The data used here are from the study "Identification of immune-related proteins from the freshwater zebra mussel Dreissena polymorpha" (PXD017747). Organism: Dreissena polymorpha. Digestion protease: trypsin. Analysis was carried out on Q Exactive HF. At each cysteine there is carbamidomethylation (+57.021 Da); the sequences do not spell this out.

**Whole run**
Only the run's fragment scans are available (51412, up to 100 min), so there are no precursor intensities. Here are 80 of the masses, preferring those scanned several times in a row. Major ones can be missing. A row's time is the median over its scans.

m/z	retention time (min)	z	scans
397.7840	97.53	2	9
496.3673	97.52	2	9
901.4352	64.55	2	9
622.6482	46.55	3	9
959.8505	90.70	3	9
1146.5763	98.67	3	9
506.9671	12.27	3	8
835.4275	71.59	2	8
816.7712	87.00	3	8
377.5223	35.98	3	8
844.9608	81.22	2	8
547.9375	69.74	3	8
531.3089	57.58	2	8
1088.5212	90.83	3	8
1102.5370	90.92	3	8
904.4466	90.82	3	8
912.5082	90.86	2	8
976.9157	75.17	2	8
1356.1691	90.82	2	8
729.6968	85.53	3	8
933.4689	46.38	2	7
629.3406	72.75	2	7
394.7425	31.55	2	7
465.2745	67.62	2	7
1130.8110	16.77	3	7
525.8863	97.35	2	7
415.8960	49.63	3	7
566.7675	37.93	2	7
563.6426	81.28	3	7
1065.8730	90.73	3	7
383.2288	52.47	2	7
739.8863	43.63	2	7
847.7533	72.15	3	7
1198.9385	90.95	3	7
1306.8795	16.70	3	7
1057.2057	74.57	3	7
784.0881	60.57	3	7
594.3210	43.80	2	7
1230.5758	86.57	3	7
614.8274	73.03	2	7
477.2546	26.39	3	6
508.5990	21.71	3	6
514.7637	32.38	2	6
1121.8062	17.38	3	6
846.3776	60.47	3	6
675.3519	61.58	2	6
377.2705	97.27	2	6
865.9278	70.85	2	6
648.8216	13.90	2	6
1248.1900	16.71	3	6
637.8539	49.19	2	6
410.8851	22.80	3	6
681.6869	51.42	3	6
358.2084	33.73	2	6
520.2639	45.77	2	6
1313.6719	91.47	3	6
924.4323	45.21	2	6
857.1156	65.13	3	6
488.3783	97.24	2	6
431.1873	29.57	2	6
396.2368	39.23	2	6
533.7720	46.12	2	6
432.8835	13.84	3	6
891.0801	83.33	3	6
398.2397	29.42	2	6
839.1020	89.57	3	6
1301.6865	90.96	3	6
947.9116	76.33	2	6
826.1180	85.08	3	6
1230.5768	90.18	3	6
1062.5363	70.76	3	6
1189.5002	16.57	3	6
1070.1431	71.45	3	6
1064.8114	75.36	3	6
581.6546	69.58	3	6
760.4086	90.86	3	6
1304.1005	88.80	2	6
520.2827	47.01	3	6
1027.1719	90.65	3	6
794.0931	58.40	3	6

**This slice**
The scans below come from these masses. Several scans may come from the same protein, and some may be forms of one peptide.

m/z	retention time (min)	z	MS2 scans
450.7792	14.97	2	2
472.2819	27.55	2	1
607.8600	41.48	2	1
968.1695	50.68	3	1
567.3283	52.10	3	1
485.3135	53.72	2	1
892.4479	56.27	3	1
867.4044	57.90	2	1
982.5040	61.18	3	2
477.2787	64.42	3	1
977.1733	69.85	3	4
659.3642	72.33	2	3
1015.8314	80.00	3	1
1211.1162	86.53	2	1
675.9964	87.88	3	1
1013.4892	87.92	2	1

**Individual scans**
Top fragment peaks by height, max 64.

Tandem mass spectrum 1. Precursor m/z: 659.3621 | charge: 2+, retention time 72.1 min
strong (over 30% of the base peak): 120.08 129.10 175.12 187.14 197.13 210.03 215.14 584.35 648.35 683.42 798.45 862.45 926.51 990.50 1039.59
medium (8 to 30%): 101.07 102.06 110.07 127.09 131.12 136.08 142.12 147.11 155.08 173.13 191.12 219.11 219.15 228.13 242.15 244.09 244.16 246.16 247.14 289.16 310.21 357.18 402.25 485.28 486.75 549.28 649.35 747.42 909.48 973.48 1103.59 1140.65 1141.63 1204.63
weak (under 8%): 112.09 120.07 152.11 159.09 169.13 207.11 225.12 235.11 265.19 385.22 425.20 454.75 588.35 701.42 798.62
Proposed peptide: ITLQDVVM(ox)LNR
Probability correct: 0.99
From: Ras GTPase-activating-like protein IQGAP1 (DPMN_106592, A0A9D4K591)
Fragment assignments: 101.07 -> imm(Q), 112.09 -> imm(R-NH3), 175.12 -> y1, 187.14 -> a2, 197.13 -> b2-H2O, 215.14 -> b2, 289.16 -> y2, 310.21 -> b3-H2O, 357.18 -> internal LQD, 385.22 -> y3-NH3, 402.25 -> y3, 485.28 -> y4-CH4SO, 486.75 -> y8-H2O++, 549.28 -> y4, 584.35 -> y5-CH4SO, 648.35 -> y5, 683.42 -> y6-CH4SO, 747.42 -> y6, 798.45 -> y7-CH4SO, 862.45 -> y7, 926.51 -> y8-CH4SO, 973.48 -> y8-NH3, 990.50 -> y8, 1039.59 -> y9-CH4SO, 1103.59 -> y9, 1204.63 -> y10

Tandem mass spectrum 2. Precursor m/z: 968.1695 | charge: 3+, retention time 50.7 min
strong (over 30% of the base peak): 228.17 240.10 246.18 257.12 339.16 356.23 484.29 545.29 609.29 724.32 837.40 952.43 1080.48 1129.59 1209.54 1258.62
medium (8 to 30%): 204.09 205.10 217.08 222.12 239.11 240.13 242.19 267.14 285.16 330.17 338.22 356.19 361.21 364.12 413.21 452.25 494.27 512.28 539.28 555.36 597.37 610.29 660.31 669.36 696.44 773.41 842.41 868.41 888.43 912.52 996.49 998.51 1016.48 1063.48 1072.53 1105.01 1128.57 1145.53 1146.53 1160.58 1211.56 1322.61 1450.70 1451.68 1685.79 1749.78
Proposed peptide: VKQQVISEIKGNQQLEQDLDTM(ox)DVK
Probability correct: 0.99
From: Ras GTPase-activating-like protein IQGAP1 (DPMN_106592, A0A9D4K591)
Fragment assignments: 217.08 -> internal SE, 228.17 -> b2, 242.19 -> internal IK, 246.18 -> y2, 257.12 -> internal QQ, 330.17 -> internal ISE, 338.22 -> b3-H2O, 356.23 -> b3, 361.21 -> y3, 364.12 -> internal DTM(ox), 484.29 -> b4, 545.29 -> y5-CH4SO, 609.29 -> y5, 696.44 -> b6, 724.32 -> y6, 773.41 -> y7-CH4SO, 837.40 -> y7, 888.43 -> y8-CH4SO, 912.52 -> b8, 952.43 -> y8, 1063.48 -> y9-NH3, 1080.48 -> y9, 1128.57 -> y20-CH4SO++, 1145.53 -> y10-CH4SO, 1146.53 -> y10-CH4SO 13C, 1160.58 -> y20++, 1209.54 -> y10, 1258.62 -> y11-CH4SO, 1322.61 -> y11, 1450.70 -> y12, 1685.79 -> y15-CH4SO, 1749.78 -> y15

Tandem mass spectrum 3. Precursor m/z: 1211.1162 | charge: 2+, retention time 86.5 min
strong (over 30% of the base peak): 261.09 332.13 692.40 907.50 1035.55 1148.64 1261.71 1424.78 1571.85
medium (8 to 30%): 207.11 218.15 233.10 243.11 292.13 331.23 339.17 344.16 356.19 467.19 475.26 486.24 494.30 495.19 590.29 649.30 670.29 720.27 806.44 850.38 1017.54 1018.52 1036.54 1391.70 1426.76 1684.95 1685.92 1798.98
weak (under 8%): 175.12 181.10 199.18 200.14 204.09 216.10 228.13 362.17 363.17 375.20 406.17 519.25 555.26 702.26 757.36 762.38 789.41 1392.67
Proposed peptide: MEAYQNLFYLLQTNPTYLAK
Probability correct: 0.99
From: Ras GTPase-activating-like protein IQGAP1 (DPMN_106592, A0A9D4K591)
Fragment assignments: 200.14 -> y2-H2O, 216.10 -> internal TN, 218.15 -> y2, 228.13 -> internal NL, 233.10 -> a2, 243.11 -> internal QN, 261.09 -> b2, 292.13 -> internal YQ, 331.23 -> y3, 332.13 -> b3, 344.16 -> internal PTY-H2O, 356.19 -> internal QNL, 362.17 -> internal PTY, 363.17 -> internal AYQ, 375.20 -> internal NLF, 406.17 -> internal YQN, 467.19 -> a4, 475.26 -> internal PTYL, 494.30 -> y4, 495.19 -> b4, 692.40 -> y6, 720.27 -> b6-NH3, 789.41 -> y7-NH3, 806.44 -> y7, 850.38 -> b7, 907.50 -> y8, 1017.54 -> y9-H2O, 1018.52 -> y9-NH3, 1035.55 -> y9, 1036.54 -> y17-H2O++, 1148.64 -> y10, 1261.71 -> y11, 1424.78 -> y12, 1571.85 -> y13, 1684.95 -> y14, 1798.98 -> y15

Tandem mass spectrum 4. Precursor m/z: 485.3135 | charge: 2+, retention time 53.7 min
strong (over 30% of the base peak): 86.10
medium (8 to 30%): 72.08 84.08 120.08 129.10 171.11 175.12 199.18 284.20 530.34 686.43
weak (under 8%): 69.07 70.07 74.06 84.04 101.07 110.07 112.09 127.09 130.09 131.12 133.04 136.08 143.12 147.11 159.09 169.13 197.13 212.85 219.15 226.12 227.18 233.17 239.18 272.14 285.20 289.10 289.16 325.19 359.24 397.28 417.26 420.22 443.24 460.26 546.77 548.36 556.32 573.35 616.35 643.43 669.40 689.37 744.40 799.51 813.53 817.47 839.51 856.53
Proposed peptide: IGLLIK(carb)NR
Probability correct: 0.90
From: Ras GTPase-activating-like protein IQGAP1 (DPMN_106592, A0A9D4K591)
Fragment assignments: 86.10 -> imm(L/I), 112.09 -> imm(R-NH3), 143.12 -> a2, 171.11 -> b2, 175.12 -> y1, 199.18 -> internal LL-CO, 227.18 -> internal LL, 272.14 -> y2-NH3, 284.20 -> b3, 289.16 -> y2, 397.28 -> b4, 443.24 -> y3-NH3, 460.26 -> y3, 556.32 -> y4-NH3, 573.35 -> y4, 669.40 -> y5-NH3, 686.43 -> y5, 799.51 -> y6, 839.51 -> y7-NH3, 856.53 -> y7

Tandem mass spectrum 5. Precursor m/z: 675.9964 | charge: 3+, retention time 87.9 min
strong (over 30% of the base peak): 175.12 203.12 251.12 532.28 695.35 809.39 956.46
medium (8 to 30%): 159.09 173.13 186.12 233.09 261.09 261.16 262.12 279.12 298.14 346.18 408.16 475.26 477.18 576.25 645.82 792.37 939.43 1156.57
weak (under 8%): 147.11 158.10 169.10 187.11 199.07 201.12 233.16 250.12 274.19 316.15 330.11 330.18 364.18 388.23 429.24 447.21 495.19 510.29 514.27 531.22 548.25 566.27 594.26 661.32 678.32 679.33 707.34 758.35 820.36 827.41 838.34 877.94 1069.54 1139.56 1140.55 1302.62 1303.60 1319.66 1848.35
Proposed peptide: FMESVIYSLFNYGSNVR
Probability correct: 0.99
From: Ras GTPase-activating-like protein IQGAP1 (DPMN_106592, A0A9D4K591)
Fragment assignments: 158.10 -> y1-NH3, 169.10 -> internal SV-H2O, 173.13 -> internal SL-CO, 175.12 -> y1, 187.11 -> internal SV, 201.12 -> internal SL, 233.16 -> internal LF-CO, 251.12 -> a2, 261.09 -> internal ME, 261.16 -> internal LF, 262.12 -> internal FN, 274.19 -> y2, 279.12 -> b2, 346.18 -> internal IYS-H2O, 364.18 -> internal IYS, 388.23 -> y3, 408.16 -> b3, 475.26 -> y4, 477.18 -> b4-H2O, 495.19 -> b4, 514.27 -> y5-H2O, 532.28 -> y5, 566.27 -> a5, 576.25 -> b5-H2O, 594.26 -> b5, 678.32 -> y6-NH3, 695.35 -> y6, 707.34 -> b6, 792.37 -> y7-NH3, 809.39 -> y7, 939.43 -> b8-H2O, 956.46 -> y8, 1069.54 -> y9, 1139.56 -> y10-NH3, 1156.57 -> y10, 1302.62 -> y11-NH3

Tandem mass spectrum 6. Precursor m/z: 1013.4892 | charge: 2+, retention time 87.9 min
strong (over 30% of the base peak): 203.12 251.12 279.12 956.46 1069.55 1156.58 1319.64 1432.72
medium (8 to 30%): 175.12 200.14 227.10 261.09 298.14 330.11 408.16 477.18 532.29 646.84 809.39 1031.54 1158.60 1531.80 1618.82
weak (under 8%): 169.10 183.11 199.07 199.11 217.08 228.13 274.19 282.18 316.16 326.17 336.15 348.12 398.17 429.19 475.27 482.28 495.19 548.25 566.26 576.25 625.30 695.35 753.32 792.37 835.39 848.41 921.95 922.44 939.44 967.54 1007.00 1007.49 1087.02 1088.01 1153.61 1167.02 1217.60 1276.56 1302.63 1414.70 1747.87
Same neutral mass as scan 5, at another charge and at about the same time. The peaks in common include scan 5's y2, y4, y5, y6, y7, y8, y9 and y10.
Proposed peptide: FMESVIYSLFNYGSNVR
Probability correct: 0.99
From: Ras GTPase-activating-like protein IQGAP1 (DPMN_106592, A0A9D4K591)
Fragment assignments: 175.12 -> y1, 199.07 -> internal ES-H2O, 217.08 -> internal ES, 251.12 -> a2, 261.09 -> internal ME, 274.19 -> y2, 279.12 -> b2, 330.11 -> internal MES-H2O, 348.12 -> internal MES, 408.16 -> b3, 475.27 -> y4, 477.18 -> b4-H2O, 495.19 -> b4, 532.29 -> y5, 576.25 -> b5-H2O, 695.35 -> y6, 792.37 -> y7-NH3, 809.39 -> y7, 956.46 -> y8, 1069.55 -> y9, 1156.58 -> y10, 1217.60 -> b10, 1302.63 -> y11-NH3, 1319.64 -> y11, 1432.72 -> y12, 1531.80 -> y13, 1618.82 -> y14, 1747.87 -> y15

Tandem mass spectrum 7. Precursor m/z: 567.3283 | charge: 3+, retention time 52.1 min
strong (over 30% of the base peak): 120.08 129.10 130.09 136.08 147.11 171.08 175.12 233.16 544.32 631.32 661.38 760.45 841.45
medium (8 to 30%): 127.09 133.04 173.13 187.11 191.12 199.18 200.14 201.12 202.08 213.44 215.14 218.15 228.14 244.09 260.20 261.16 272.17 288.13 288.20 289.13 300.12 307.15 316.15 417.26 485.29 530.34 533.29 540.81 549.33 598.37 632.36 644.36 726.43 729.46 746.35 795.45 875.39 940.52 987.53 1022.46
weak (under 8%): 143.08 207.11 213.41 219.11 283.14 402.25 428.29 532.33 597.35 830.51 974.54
Proposed peptide: NRITLQDVVMLNRK
Probability correct: 0.99
From: Ras GTPase-activating-like protein IQGAP1 (DPMN_106592, A0A9D4K591)
Fragment assignments: 129.10 -> y1-H2O, 130.09 -> y1-NH3, 147.11 -> y1, 417.26 -> y3, 485.29 -> b4, 530.34 -> y4, 598.37 -> b5, 644.36 -> y5-NH3, 661.38 -> y5, 726.43 -> b6, 760.45 -> y6, 841.45 -> b7, 940.52 -> b8, 974.54 -> y8

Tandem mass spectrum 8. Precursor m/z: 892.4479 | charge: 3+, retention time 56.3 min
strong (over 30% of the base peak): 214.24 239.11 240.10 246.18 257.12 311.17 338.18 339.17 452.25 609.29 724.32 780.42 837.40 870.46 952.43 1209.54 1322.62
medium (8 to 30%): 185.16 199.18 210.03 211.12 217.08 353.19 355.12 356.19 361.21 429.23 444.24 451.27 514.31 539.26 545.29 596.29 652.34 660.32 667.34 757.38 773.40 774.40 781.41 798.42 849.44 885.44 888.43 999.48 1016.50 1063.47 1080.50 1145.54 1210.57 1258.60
Relative to scan 2, the neutral mass is about 227.16 Da lighter. Recurring here: that scan's y3, y5, y6, y7, y8, y9, y10 and y11. Shifted by that mass: scan 2's b4 to 257.12 (b2 here).
Proposed peptide: QQVISEIKGNQQLEQDLDTM(ox)DVK
Probability correct: 0.99
From: Ras GTPase-activating-like protein IQGAP1 (DPMN_106592, A0A9D4K591)
Fragment assignments: 217.08 -> internal SE, 239.11 -> b2-H2O, 240.10 -> b2-NH3, 246.18 -> y2, 257.12 -> b2, 338.18 -> b3-H2O, 339.17 -> b3-NH3, 356.19 -> b3, 361.21 -> y3, 429.23 -> internal VISE, 444.24 -> y4-CH4SO, 451.27 -> b4-H2O, 452.25 -> b4-NH3, 545.29 -> y5-CH4SO, 609.29 -> y5, 660.32 -> y6-CH4SO, 667.34 -> b6-H2O, 724.32 -> y6, 780.42 -> b7-H2O, 781.41 -> b7-NH3, 798.42 -> b14++, 837.40 -> y7, 888.43 -> y8-CH4SO, 952.43 -> y8, 1016.50 -> y9-CH4SO, 1063.47 -> y9-NH3, 1080.50 -> y9, 1145.54 -> y10-CH4SO, 1209.54 -> y10, 1322.62 -> y11

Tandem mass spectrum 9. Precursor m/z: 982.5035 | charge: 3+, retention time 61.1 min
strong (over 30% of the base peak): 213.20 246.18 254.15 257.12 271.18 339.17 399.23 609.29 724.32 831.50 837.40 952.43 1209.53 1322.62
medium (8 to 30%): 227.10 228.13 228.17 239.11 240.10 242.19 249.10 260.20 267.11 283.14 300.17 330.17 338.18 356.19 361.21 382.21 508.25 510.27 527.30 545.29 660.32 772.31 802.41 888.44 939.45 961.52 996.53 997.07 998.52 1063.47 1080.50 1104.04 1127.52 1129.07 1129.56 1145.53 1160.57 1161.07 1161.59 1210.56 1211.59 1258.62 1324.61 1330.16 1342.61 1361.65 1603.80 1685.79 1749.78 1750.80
Compared with scan 2, the neutral mass is about 43.00 Da heavier. Shared peaks include that scan's y6, y7, y8, y9, y10, y11, y15 and y20++. Moved by the same mass: scan 2's b2 to 271.18, b3 to 399.23, b4 to 527.30.
Proposed peptide: VK(carb)QQVISEIKGNQQLEQDLDTM(ox)DVK
Probability correct: 0.90
From: Ras GTPase-activating-like protein IQGAP1 (DPMN_106592, A0A9D4K591)
Fragment assignments: 228.13 -> internal QV, 228.17 -> y2-H2O, 242.19 -> internal IK, 246.18 -> y2, 254.15 -> b2-NH3, 257.12 -> internal QQ, 271.18 -> b2, 300.17 -> internal K(carb)Q, 330.17 -> internal ISE, 356.19 -> internal QQV, 361.21 -> y3, 382.21 -> b3-NH3, 399.23 -> b3, 508.25 -> y4, 510.27 -> b4-NH3, 527.30 -> b4, 545.29 -> y5-CH4SO, 609.29 -> y5, 660.32 -> y6-CH4SO, 724.32 -> y6, 837.40 -> y7, 888.44 -> y8-CH4SO, 939.45 -> y16++, 952.43 -> y8, 1063.47 -> y9-NH3, 1080.50 -> y9, 1104.04 -> y19++, 1145.53 -> y10-CH4SO, 1160.57 -> y20++, 1161.07 -> y20++ 13C, 1209.53 -> y10, 1258.62 -> y11-CH4SO, 1322.62 -> y11, 1685.79 -> y15-CH4SO, 1749.78 -> y15

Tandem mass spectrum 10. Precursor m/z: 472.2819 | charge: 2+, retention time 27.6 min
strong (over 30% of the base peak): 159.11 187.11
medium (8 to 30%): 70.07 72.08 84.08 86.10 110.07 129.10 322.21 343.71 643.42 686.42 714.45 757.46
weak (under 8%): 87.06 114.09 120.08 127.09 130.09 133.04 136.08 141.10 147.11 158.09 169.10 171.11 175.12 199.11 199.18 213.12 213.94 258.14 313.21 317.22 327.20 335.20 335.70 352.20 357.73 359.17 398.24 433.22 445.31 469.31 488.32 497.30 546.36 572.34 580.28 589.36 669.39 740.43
Proposed peptide: SVAPTK(carb)GLK
Probability correct: 0.90
From: Ras GTPase-activating-like protein IQGAP1 (DPMN_106592, A0A9D4K591)
Fragment assignments: 70.07 -> imm(P), 72.08 -> imm(V), 84.08 -> imm(K-NH3), 86.10 -> imm(L/I), 129.10 -> y1-H2O, 130.09 -> y1-NH3, 147.11 -> y1, 159.11 -> a2, 169.10 -> b2-H2O, 171.11 -> internal VA, 187.11 -> b2, 199.11 -> internal PT, 258.14 -> b3, 317.22 -> y3, 335.20 -> y6-NH3++, 343.71 -> y6++, 488.32 -> y4, 572.34 -> y5-NH3, 589.36 -> y5, 669.39 -> y6-NH3, 686.42 -> y6, 740.43 -> y7-NH3, 757.46 -> y7

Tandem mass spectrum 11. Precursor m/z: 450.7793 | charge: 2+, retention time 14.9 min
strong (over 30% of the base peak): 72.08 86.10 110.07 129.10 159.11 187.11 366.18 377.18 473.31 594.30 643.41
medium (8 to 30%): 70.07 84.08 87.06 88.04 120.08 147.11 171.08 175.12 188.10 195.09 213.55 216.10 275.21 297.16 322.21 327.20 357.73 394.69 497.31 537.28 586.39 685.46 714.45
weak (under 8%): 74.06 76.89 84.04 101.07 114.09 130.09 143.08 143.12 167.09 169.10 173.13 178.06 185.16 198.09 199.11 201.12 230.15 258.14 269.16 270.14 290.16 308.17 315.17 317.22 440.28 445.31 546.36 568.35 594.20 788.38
Compared with scan 10, this peptide measures about 43.01 Da lighter. Shared peaks include that scan's b2, b3, y1 and y3. Moved by the same mass, divided by the ion's charge: that scan's y4 to 445.31, y5 to 546.36, y6 to 643.41, y6++ to 322.21, y7 to 714.45.
Proposed peptide: SVAPTKGLK
Probability correct: 0.99
From: Ras GTPase-activating-like protein IQGAP1 (DPMN_106592, A0A9D4K591)
Fragment assignments: 70.07 -> imm(P), 72.08 -> imm(V), 74.06 -> imm(T), 84.08 -> imm(K-NH3), 86.10 -> imm(L/I), 129.10 -> y1-H2O, 130.09 -> y1-NH3, 147.11 -> y1, 159.11 -> a2, 169.10 -> b2-H2O, 187.11 -> b2, 230.15 -> a3, 258.14 -> b3, 270.14 -> internal APT, 317.22 -> y3, 322.21 -> y6++, 327.20 -> internal PTK, 357.73 -> y7++, 445.31 -> y4, 497.31 -> internal PTKGL, 546.36 -> y5, 643.41 -> y6, 714.45 -> y7
Looks chimeric with: NTVIPTKK (2+, m/z 450.78): 216.10 -> b2, 275.21 -> y2, 315.17 -> b3, 473.31 -> y4, 586.39 -> y5, 685.46 -> y6

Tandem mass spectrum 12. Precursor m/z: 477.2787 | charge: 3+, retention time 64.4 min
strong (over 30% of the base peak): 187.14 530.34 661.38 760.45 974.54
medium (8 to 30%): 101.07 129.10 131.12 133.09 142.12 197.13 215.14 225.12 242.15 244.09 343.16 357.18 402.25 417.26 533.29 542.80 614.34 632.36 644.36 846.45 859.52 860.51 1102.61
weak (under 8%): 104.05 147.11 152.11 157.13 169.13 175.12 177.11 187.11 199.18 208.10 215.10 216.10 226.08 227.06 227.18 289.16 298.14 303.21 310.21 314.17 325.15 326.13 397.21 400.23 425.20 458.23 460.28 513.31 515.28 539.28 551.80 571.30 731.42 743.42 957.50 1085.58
Against scan 7, the neutral mass is about 270.15 Da lighter. The peaks in common include that scan's y1, y3, y4, y5, y6 and y8. Shifted by that mass: that scan's b4 to 215.14 (b2 here), b7 to 571.30 (b5 here).
Proposed peptide: ITLQDVVMLNRK
Probability correct: 0.99
From: Ras GTPase-activating-like protein IQGAP1 (DPMN_106592, A0A9D4K591)
Fragment assignments: 101.07 -> imm(Q), 104.05 -> imm(M), 129.10 -> y1-H2O, 147.11 -> y1, 187.11 -> internal DV-CO, 187.14 -> a2, 197.13 -> b2-H2O, 215.10 -> internal DV, 215.14 -> b2, 216.10 -> internal QD-CO, 242.15 -> internal LQ, 244.09 -> internal QD, 303.21 -> y2, 310.21 -> b3-H2O, 314.17 -> internal DVV, 343.16 -> internal QDV, 357.18 -> internal LQD, 400.23 -> y3-NH3, 417.26 -> y3, 458.23 -> internal TLQD, 513.31 -> y4-NH3, 515.28 -> internal MLNR, 530.34 -> y4, 542.80 -> y9-H2O++, 551.80 -> y9++, 571.30 -> b5, 644.36 -> y5-NH3, 661.38 -> y5, 743.42 -> y6-NH3, 760.45 -> y6, 859.52 -> y7, 974.54 -> y8, 1085.58 -> y9-NH3, 1102.61 -> y9

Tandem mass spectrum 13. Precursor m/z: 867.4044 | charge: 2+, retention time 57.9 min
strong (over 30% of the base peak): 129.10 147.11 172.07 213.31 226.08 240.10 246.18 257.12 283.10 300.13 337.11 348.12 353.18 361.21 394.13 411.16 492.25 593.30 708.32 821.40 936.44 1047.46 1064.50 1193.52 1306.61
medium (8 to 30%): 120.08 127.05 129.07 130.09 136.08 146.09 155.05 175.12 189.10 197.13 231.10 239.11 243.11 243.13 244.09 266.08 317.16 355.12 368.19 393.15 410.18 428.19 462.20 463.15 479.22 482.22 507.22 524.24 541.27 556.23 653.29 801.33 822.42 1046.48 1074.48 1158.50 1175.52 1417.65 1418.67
Proposed peptide: GNQQLEQDLDTMDVK
Probability correct: 0.99
From: Ras GTPase-activating-like protein IQGAP1 (DPMN_106592, A0A9D4K591)
Fragment assignments: 129.10 -> y1-H2O, 130.09 -> y1-NH3, 147.11 -> y1, 155.05 -> b2-NH3, 172.07 -> b2, 243.11 -> internal NQ, 243.13 -> internal LE, 244.09 -> internal QD, 246.18 -> y2, 257.12 -> internal QQ, 283.10 -> b3-NH3, 300.13 -> b3, 348.12 -> internal DTM, 361.21 -> y3, 410.18 -> b4-H2O, 411.16 -> b4-NH3, 428.19 -> b4, 463.15 -> internal DTMD, 492.25 -> y4, 524.24 -> b5-NH3, 541.27 -> b5, 593.30 -> y5, 653.29 -> b6-NH3, 708.32 -> y6, 821.40 -> y7, 936.44 -> y8, 1046.48 -> y9-H2O, 1047.46 -> y9-NH3, 1064.50 -> y9, 1175.52 -> y10-H2O, 1193.52 -> y10, 1306.61 -> y11, 1417.65 -> y12-NH3

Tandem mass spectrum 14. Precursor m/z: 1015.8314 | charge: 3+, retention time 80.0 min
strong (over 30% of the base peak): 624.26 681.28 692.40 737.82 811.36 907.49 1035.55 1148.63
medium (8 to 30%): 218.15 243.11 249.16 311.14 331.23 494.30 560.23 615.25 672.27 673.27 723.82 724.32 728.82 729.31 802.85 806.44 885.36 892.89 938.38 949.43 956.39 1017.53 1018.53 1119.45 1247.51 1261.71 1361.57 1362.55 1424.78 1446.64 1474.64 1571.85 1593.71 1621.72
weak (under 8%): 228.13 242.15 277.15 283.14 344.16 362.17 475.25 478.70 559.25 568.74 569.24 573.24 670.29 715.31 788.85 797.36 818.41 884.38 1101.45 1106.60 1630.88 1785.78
Compared with scan 3, the neutral mass is about 624.25 Da heavier. The peaks in common include scan 3's y6, y7, y8, y9, y10, y11, y12 and y13. Shifted by that mass: scan 3's b2 to 885.36 (b7 here), b3 to 956.39 (b8 here), b4 to 1119.45 (b9 here), b7 to 1474.64 (b12 here).
Proposed peptide: ESHDRMEAYQNLFYLLQTNPTYLAK
Probability correct: 0.99
From: Ras GTPase-activating-like protein IQGAP1 (DPMN_106592, A0A9D4K591)
Fragment assignments: 218.15 -> y2, 228.13 -> internal NL, 242.15 -> internal LQ, 243.11 -> internal QN, 249.16 -> internal YL-CO, 277.15 -> internal YL, 283.14 -> internal FY-CO, 311.14 -> internal FY, 331.23 -> y3, 344.16 -> internal QTN, 362.17 -> internal PTY, 475.25 -> internal PTYL, 478.70 -> b8++, 494.30 -> y4, 560.23 -> b9++, 615.25 -> b10-H2O++, 624.26 -> b10++, 672.27 -> b11-H2O++, 681.28 -> b11++, 692.40 -> y6, 728.82 -> b12-H2O++, 729.31 -> b12-NH3++, 737.82 -> b12++, 806.44 -> y7, 811.36 -> b13++, 884.38 -> b14-NH3++, 885.36 -> b7, 892.89 -> b14++, 907.49 -> y8, 938.38 -> b8-H2O, 949.43 -> b15++, 956.39 -> b8, 1017.53 -> y9-H2O, 1018.53 -> y9-NH3, 1035.55 -> y9, 1101.45 -> b9-H2O, 1119.45 -> b9, 1148.63 -> y10, 1247.51 -> b10, 1261.71 -> y11, 1424.78 -> y12, 1446.64 -> a12, 1474.64 -> b12, 1571.85 -> y13, 1593.71 -> a13, 1621.72 -> b13

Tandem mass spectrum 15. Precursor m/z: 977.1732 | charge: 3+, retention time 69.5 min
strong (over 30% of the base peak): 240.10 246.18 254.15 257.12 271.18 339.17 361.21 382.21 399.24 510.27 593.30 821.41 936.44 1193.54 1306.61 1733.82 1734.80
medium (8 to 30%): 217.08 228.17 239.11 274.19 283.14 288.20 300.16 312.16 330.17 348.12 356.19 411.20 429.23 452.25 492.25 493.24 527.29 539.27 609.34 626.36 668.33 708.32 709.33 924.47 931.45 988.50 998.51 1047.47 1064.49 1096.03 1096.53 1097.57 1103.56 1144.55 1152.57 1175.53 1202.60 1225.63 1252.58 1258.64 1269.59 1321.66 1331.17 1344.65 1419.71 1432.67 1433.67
Against scan 9, this peptide measures about 15.99 Da lighter. Shared peaks include that scan's b2, b3, b4, y2 and y3. Shifted by that mass: that scan's y4 to 492.25, y5 to 593.30, y6 to 708.32, y7 to 821.41, y8 to 936.44.
Proposed peptide: VK(carb)QQVISEIKGNQQLEQDLDTMDVK
Probability correct: 0.90
From: Ras GTPase-activating-like protein IQGAP1 (DPMN_106592, A0A9D4K591)
Fragment assignments: 217.08 -> internal SE, 228.17 -> y2-H2O, 246.18 -> y2, 254.15 -> b2-NH3, 257.12 -> internal QQ, 271.18 -> b2, 300.16 -> internal K(carb)Q, 312.16 -> internal ISE-H2O, 330.17 -> internal ISE, 348.12 -> internal DTM, 356.19 -> internal QQV, 361.21 -> y3, 382.21 -> b3-NH3, 399.24 -> b3, 411.20 -> y7++, 429.23 -> internal VISE, 492.25 -> y4, 510.27 -> b4-NH3, 527.29 -> b4, 593.30 -> y5, 609.34 -> b5-NH3, 626.36 -> b5, 708.32 -> y6, 709.33 -> y12-NH3++, 821.41 -> y7, 931.45 -> y16++, 936.44 -> y8, 1047.47 -> y9-NH3, 1064.49 -> y9, 1096.03 -> y19++, 1096.53 -> y19++ 13C, 1152.57 -> y20++, 1175.53 -> y10-H2O, 1193.54 -> y10, 1306.61 -> y11, 1321.66 -> y23-NH3++, 1733.82 -> y15

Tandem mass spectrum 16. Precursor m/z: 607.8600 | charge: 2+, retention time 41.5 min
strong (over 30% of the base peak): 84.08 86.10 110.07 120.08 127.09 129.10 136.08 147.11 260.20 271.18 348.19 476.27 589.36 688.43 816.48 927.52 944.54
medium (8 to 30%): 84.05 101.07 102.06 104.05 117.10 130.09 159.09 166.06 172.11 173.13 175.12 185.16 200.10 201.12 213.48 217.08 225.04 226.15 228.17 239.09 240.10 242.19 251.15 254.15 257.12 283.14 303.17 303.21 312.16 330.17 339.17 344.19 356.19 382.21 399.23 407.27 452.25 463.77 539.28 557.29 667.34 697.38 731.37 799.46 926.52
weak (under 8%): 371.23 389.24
Proposed peptide: VK(carb)QQVISEIK
Probability correct: 0.85
Alternative assignments: (carb)-VKQQVISEIK (prob. 0.05)
From: Ras GTPase-activating-like protein IQGAP1 (DPMN_106592, A0A9D4K591)
Fragment assignments for the leading candidate: 84.05 -> imm(E-H2O), 84.08 -> imm(K-NH3), 86.10 -> imm(L/I), 101.07 -> imm(Q), 102.06 -> imm(E), 129.10 -> y1-H2O, 130.09 -> y1-NH3, 147.11 -> y1, 242.19 -> y2-H2O, 254.15 -> b2-NH3, 260.20 -> y2, 271.18 -> b2, 312.16 -> internal ISE-H2O, 330.17 -> internal ISE, 356.19 -> internal QQV, 371.23 -> y3-H2O, 382.21 -> b3-NH3, 389.24 -> y3, 399.23 -> b3, 463.77 -> y8-H2O++, 476.27 -> y4, 589.36 -> y5, 688.43 -> y6, 799.46 -> y7-NH3, 816.48 -> y7, 926.52 -> y8-H2O, 927.52 -> y8-NH3, 944.54 -> y8

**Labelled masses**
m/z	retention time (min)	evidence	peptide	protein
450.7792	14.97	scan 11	SVAPTKGLK	Ras GTPase-activating-like protein IQGAP1 (A0A9D4K591)
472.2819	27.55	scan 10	SVAPTK(carb)GLK	Ras GTPase-activating-like protein IQGAP1 (A0A9D4K591)
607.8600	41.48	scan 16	VK(carb)QQVISEIK (site uncertain)	Ras GTPase-activating-like protein IQGAP1 (A0A9D4K591)
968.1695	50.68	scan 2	VKQQVISEIKGNQQLEQDLDTM(ox)DVK	Ras GTPase-activating-like protein IQGAP1 (A0A9D4K591)
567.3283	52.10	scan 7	NRITLQDVVMLNRK	Ras GTPase-activating-like protein IQGAP1 (A0A9D4K591)
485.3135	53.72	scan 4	IGLLIK(carb)NR	Ras GTPase-activating-like protein IQGAP1 (A0A9D4K591)
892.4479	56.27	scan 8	QQVISEIKGNQQLEQDLDTM(ox)DVK	Ras GTPase-activating-like protein IQGAP1 (A0A9D4K591)
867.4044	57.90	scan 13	GNQQLEQDLDTMDVK	Ras GTPase-activating-like protein IQGAP1 (A0A9D4K591)
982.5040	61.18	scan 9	VK(carb)QQVISEIKGNQQLEQDLDTM(ox)DVK	Ras GTPase-activating-like protein IQGAP1 (A0A9D4K591)
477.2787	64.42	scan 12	ITLQDVVMLNRK	Ras GTPase-activating-like protein IQGAP1 (A0A9D4K591)
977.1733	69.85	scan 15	VK(carb)QQVISEIKGNQQLEQDLDTMDVK	Ras GTPase-activating-like protein IQGAP1 (A0A9D4K591)
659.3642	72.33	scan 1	ITLQDVVM(ox)LNR	Ras GTPase-activating-like protein IQGAP1 (A0A9D4K591)
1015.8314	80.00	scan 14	ESHDRMEAYQNLFYLLQTNPTYLAK	Ras GTPase-activating-like protein IQGAP1 (A0A9D4K591)
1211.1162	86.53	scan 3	MEAYQNLFYLLQTNPTYLAK	Ras GTPase-activating-like protein IQGAP1 (A0A9D4K591)
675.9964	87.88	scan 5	FMESVIYSLFNYGSNVR	Ras GTPase-activating-like protein IQGAP1 (A0A9D4K591)
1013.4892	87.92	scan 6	FMESVIYSLFNYGSNVR	Ras GTPase-activating-like protein IQGAP1 (A0A9D4K591)

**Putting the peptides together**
- Scans 1, 2, 3, 4, 5, 6, 7, 8, 9, 10, 11, 12, 13, 14, 15 and 16: 12 peptides of Ras GTPase-activating-like protein IQGAP1 (DPMN_106592, A0A9D4K591). These scans cover residues 1014-1058, 1073-1081, 1086-1110 and 1123-1139 of its 1609 residues.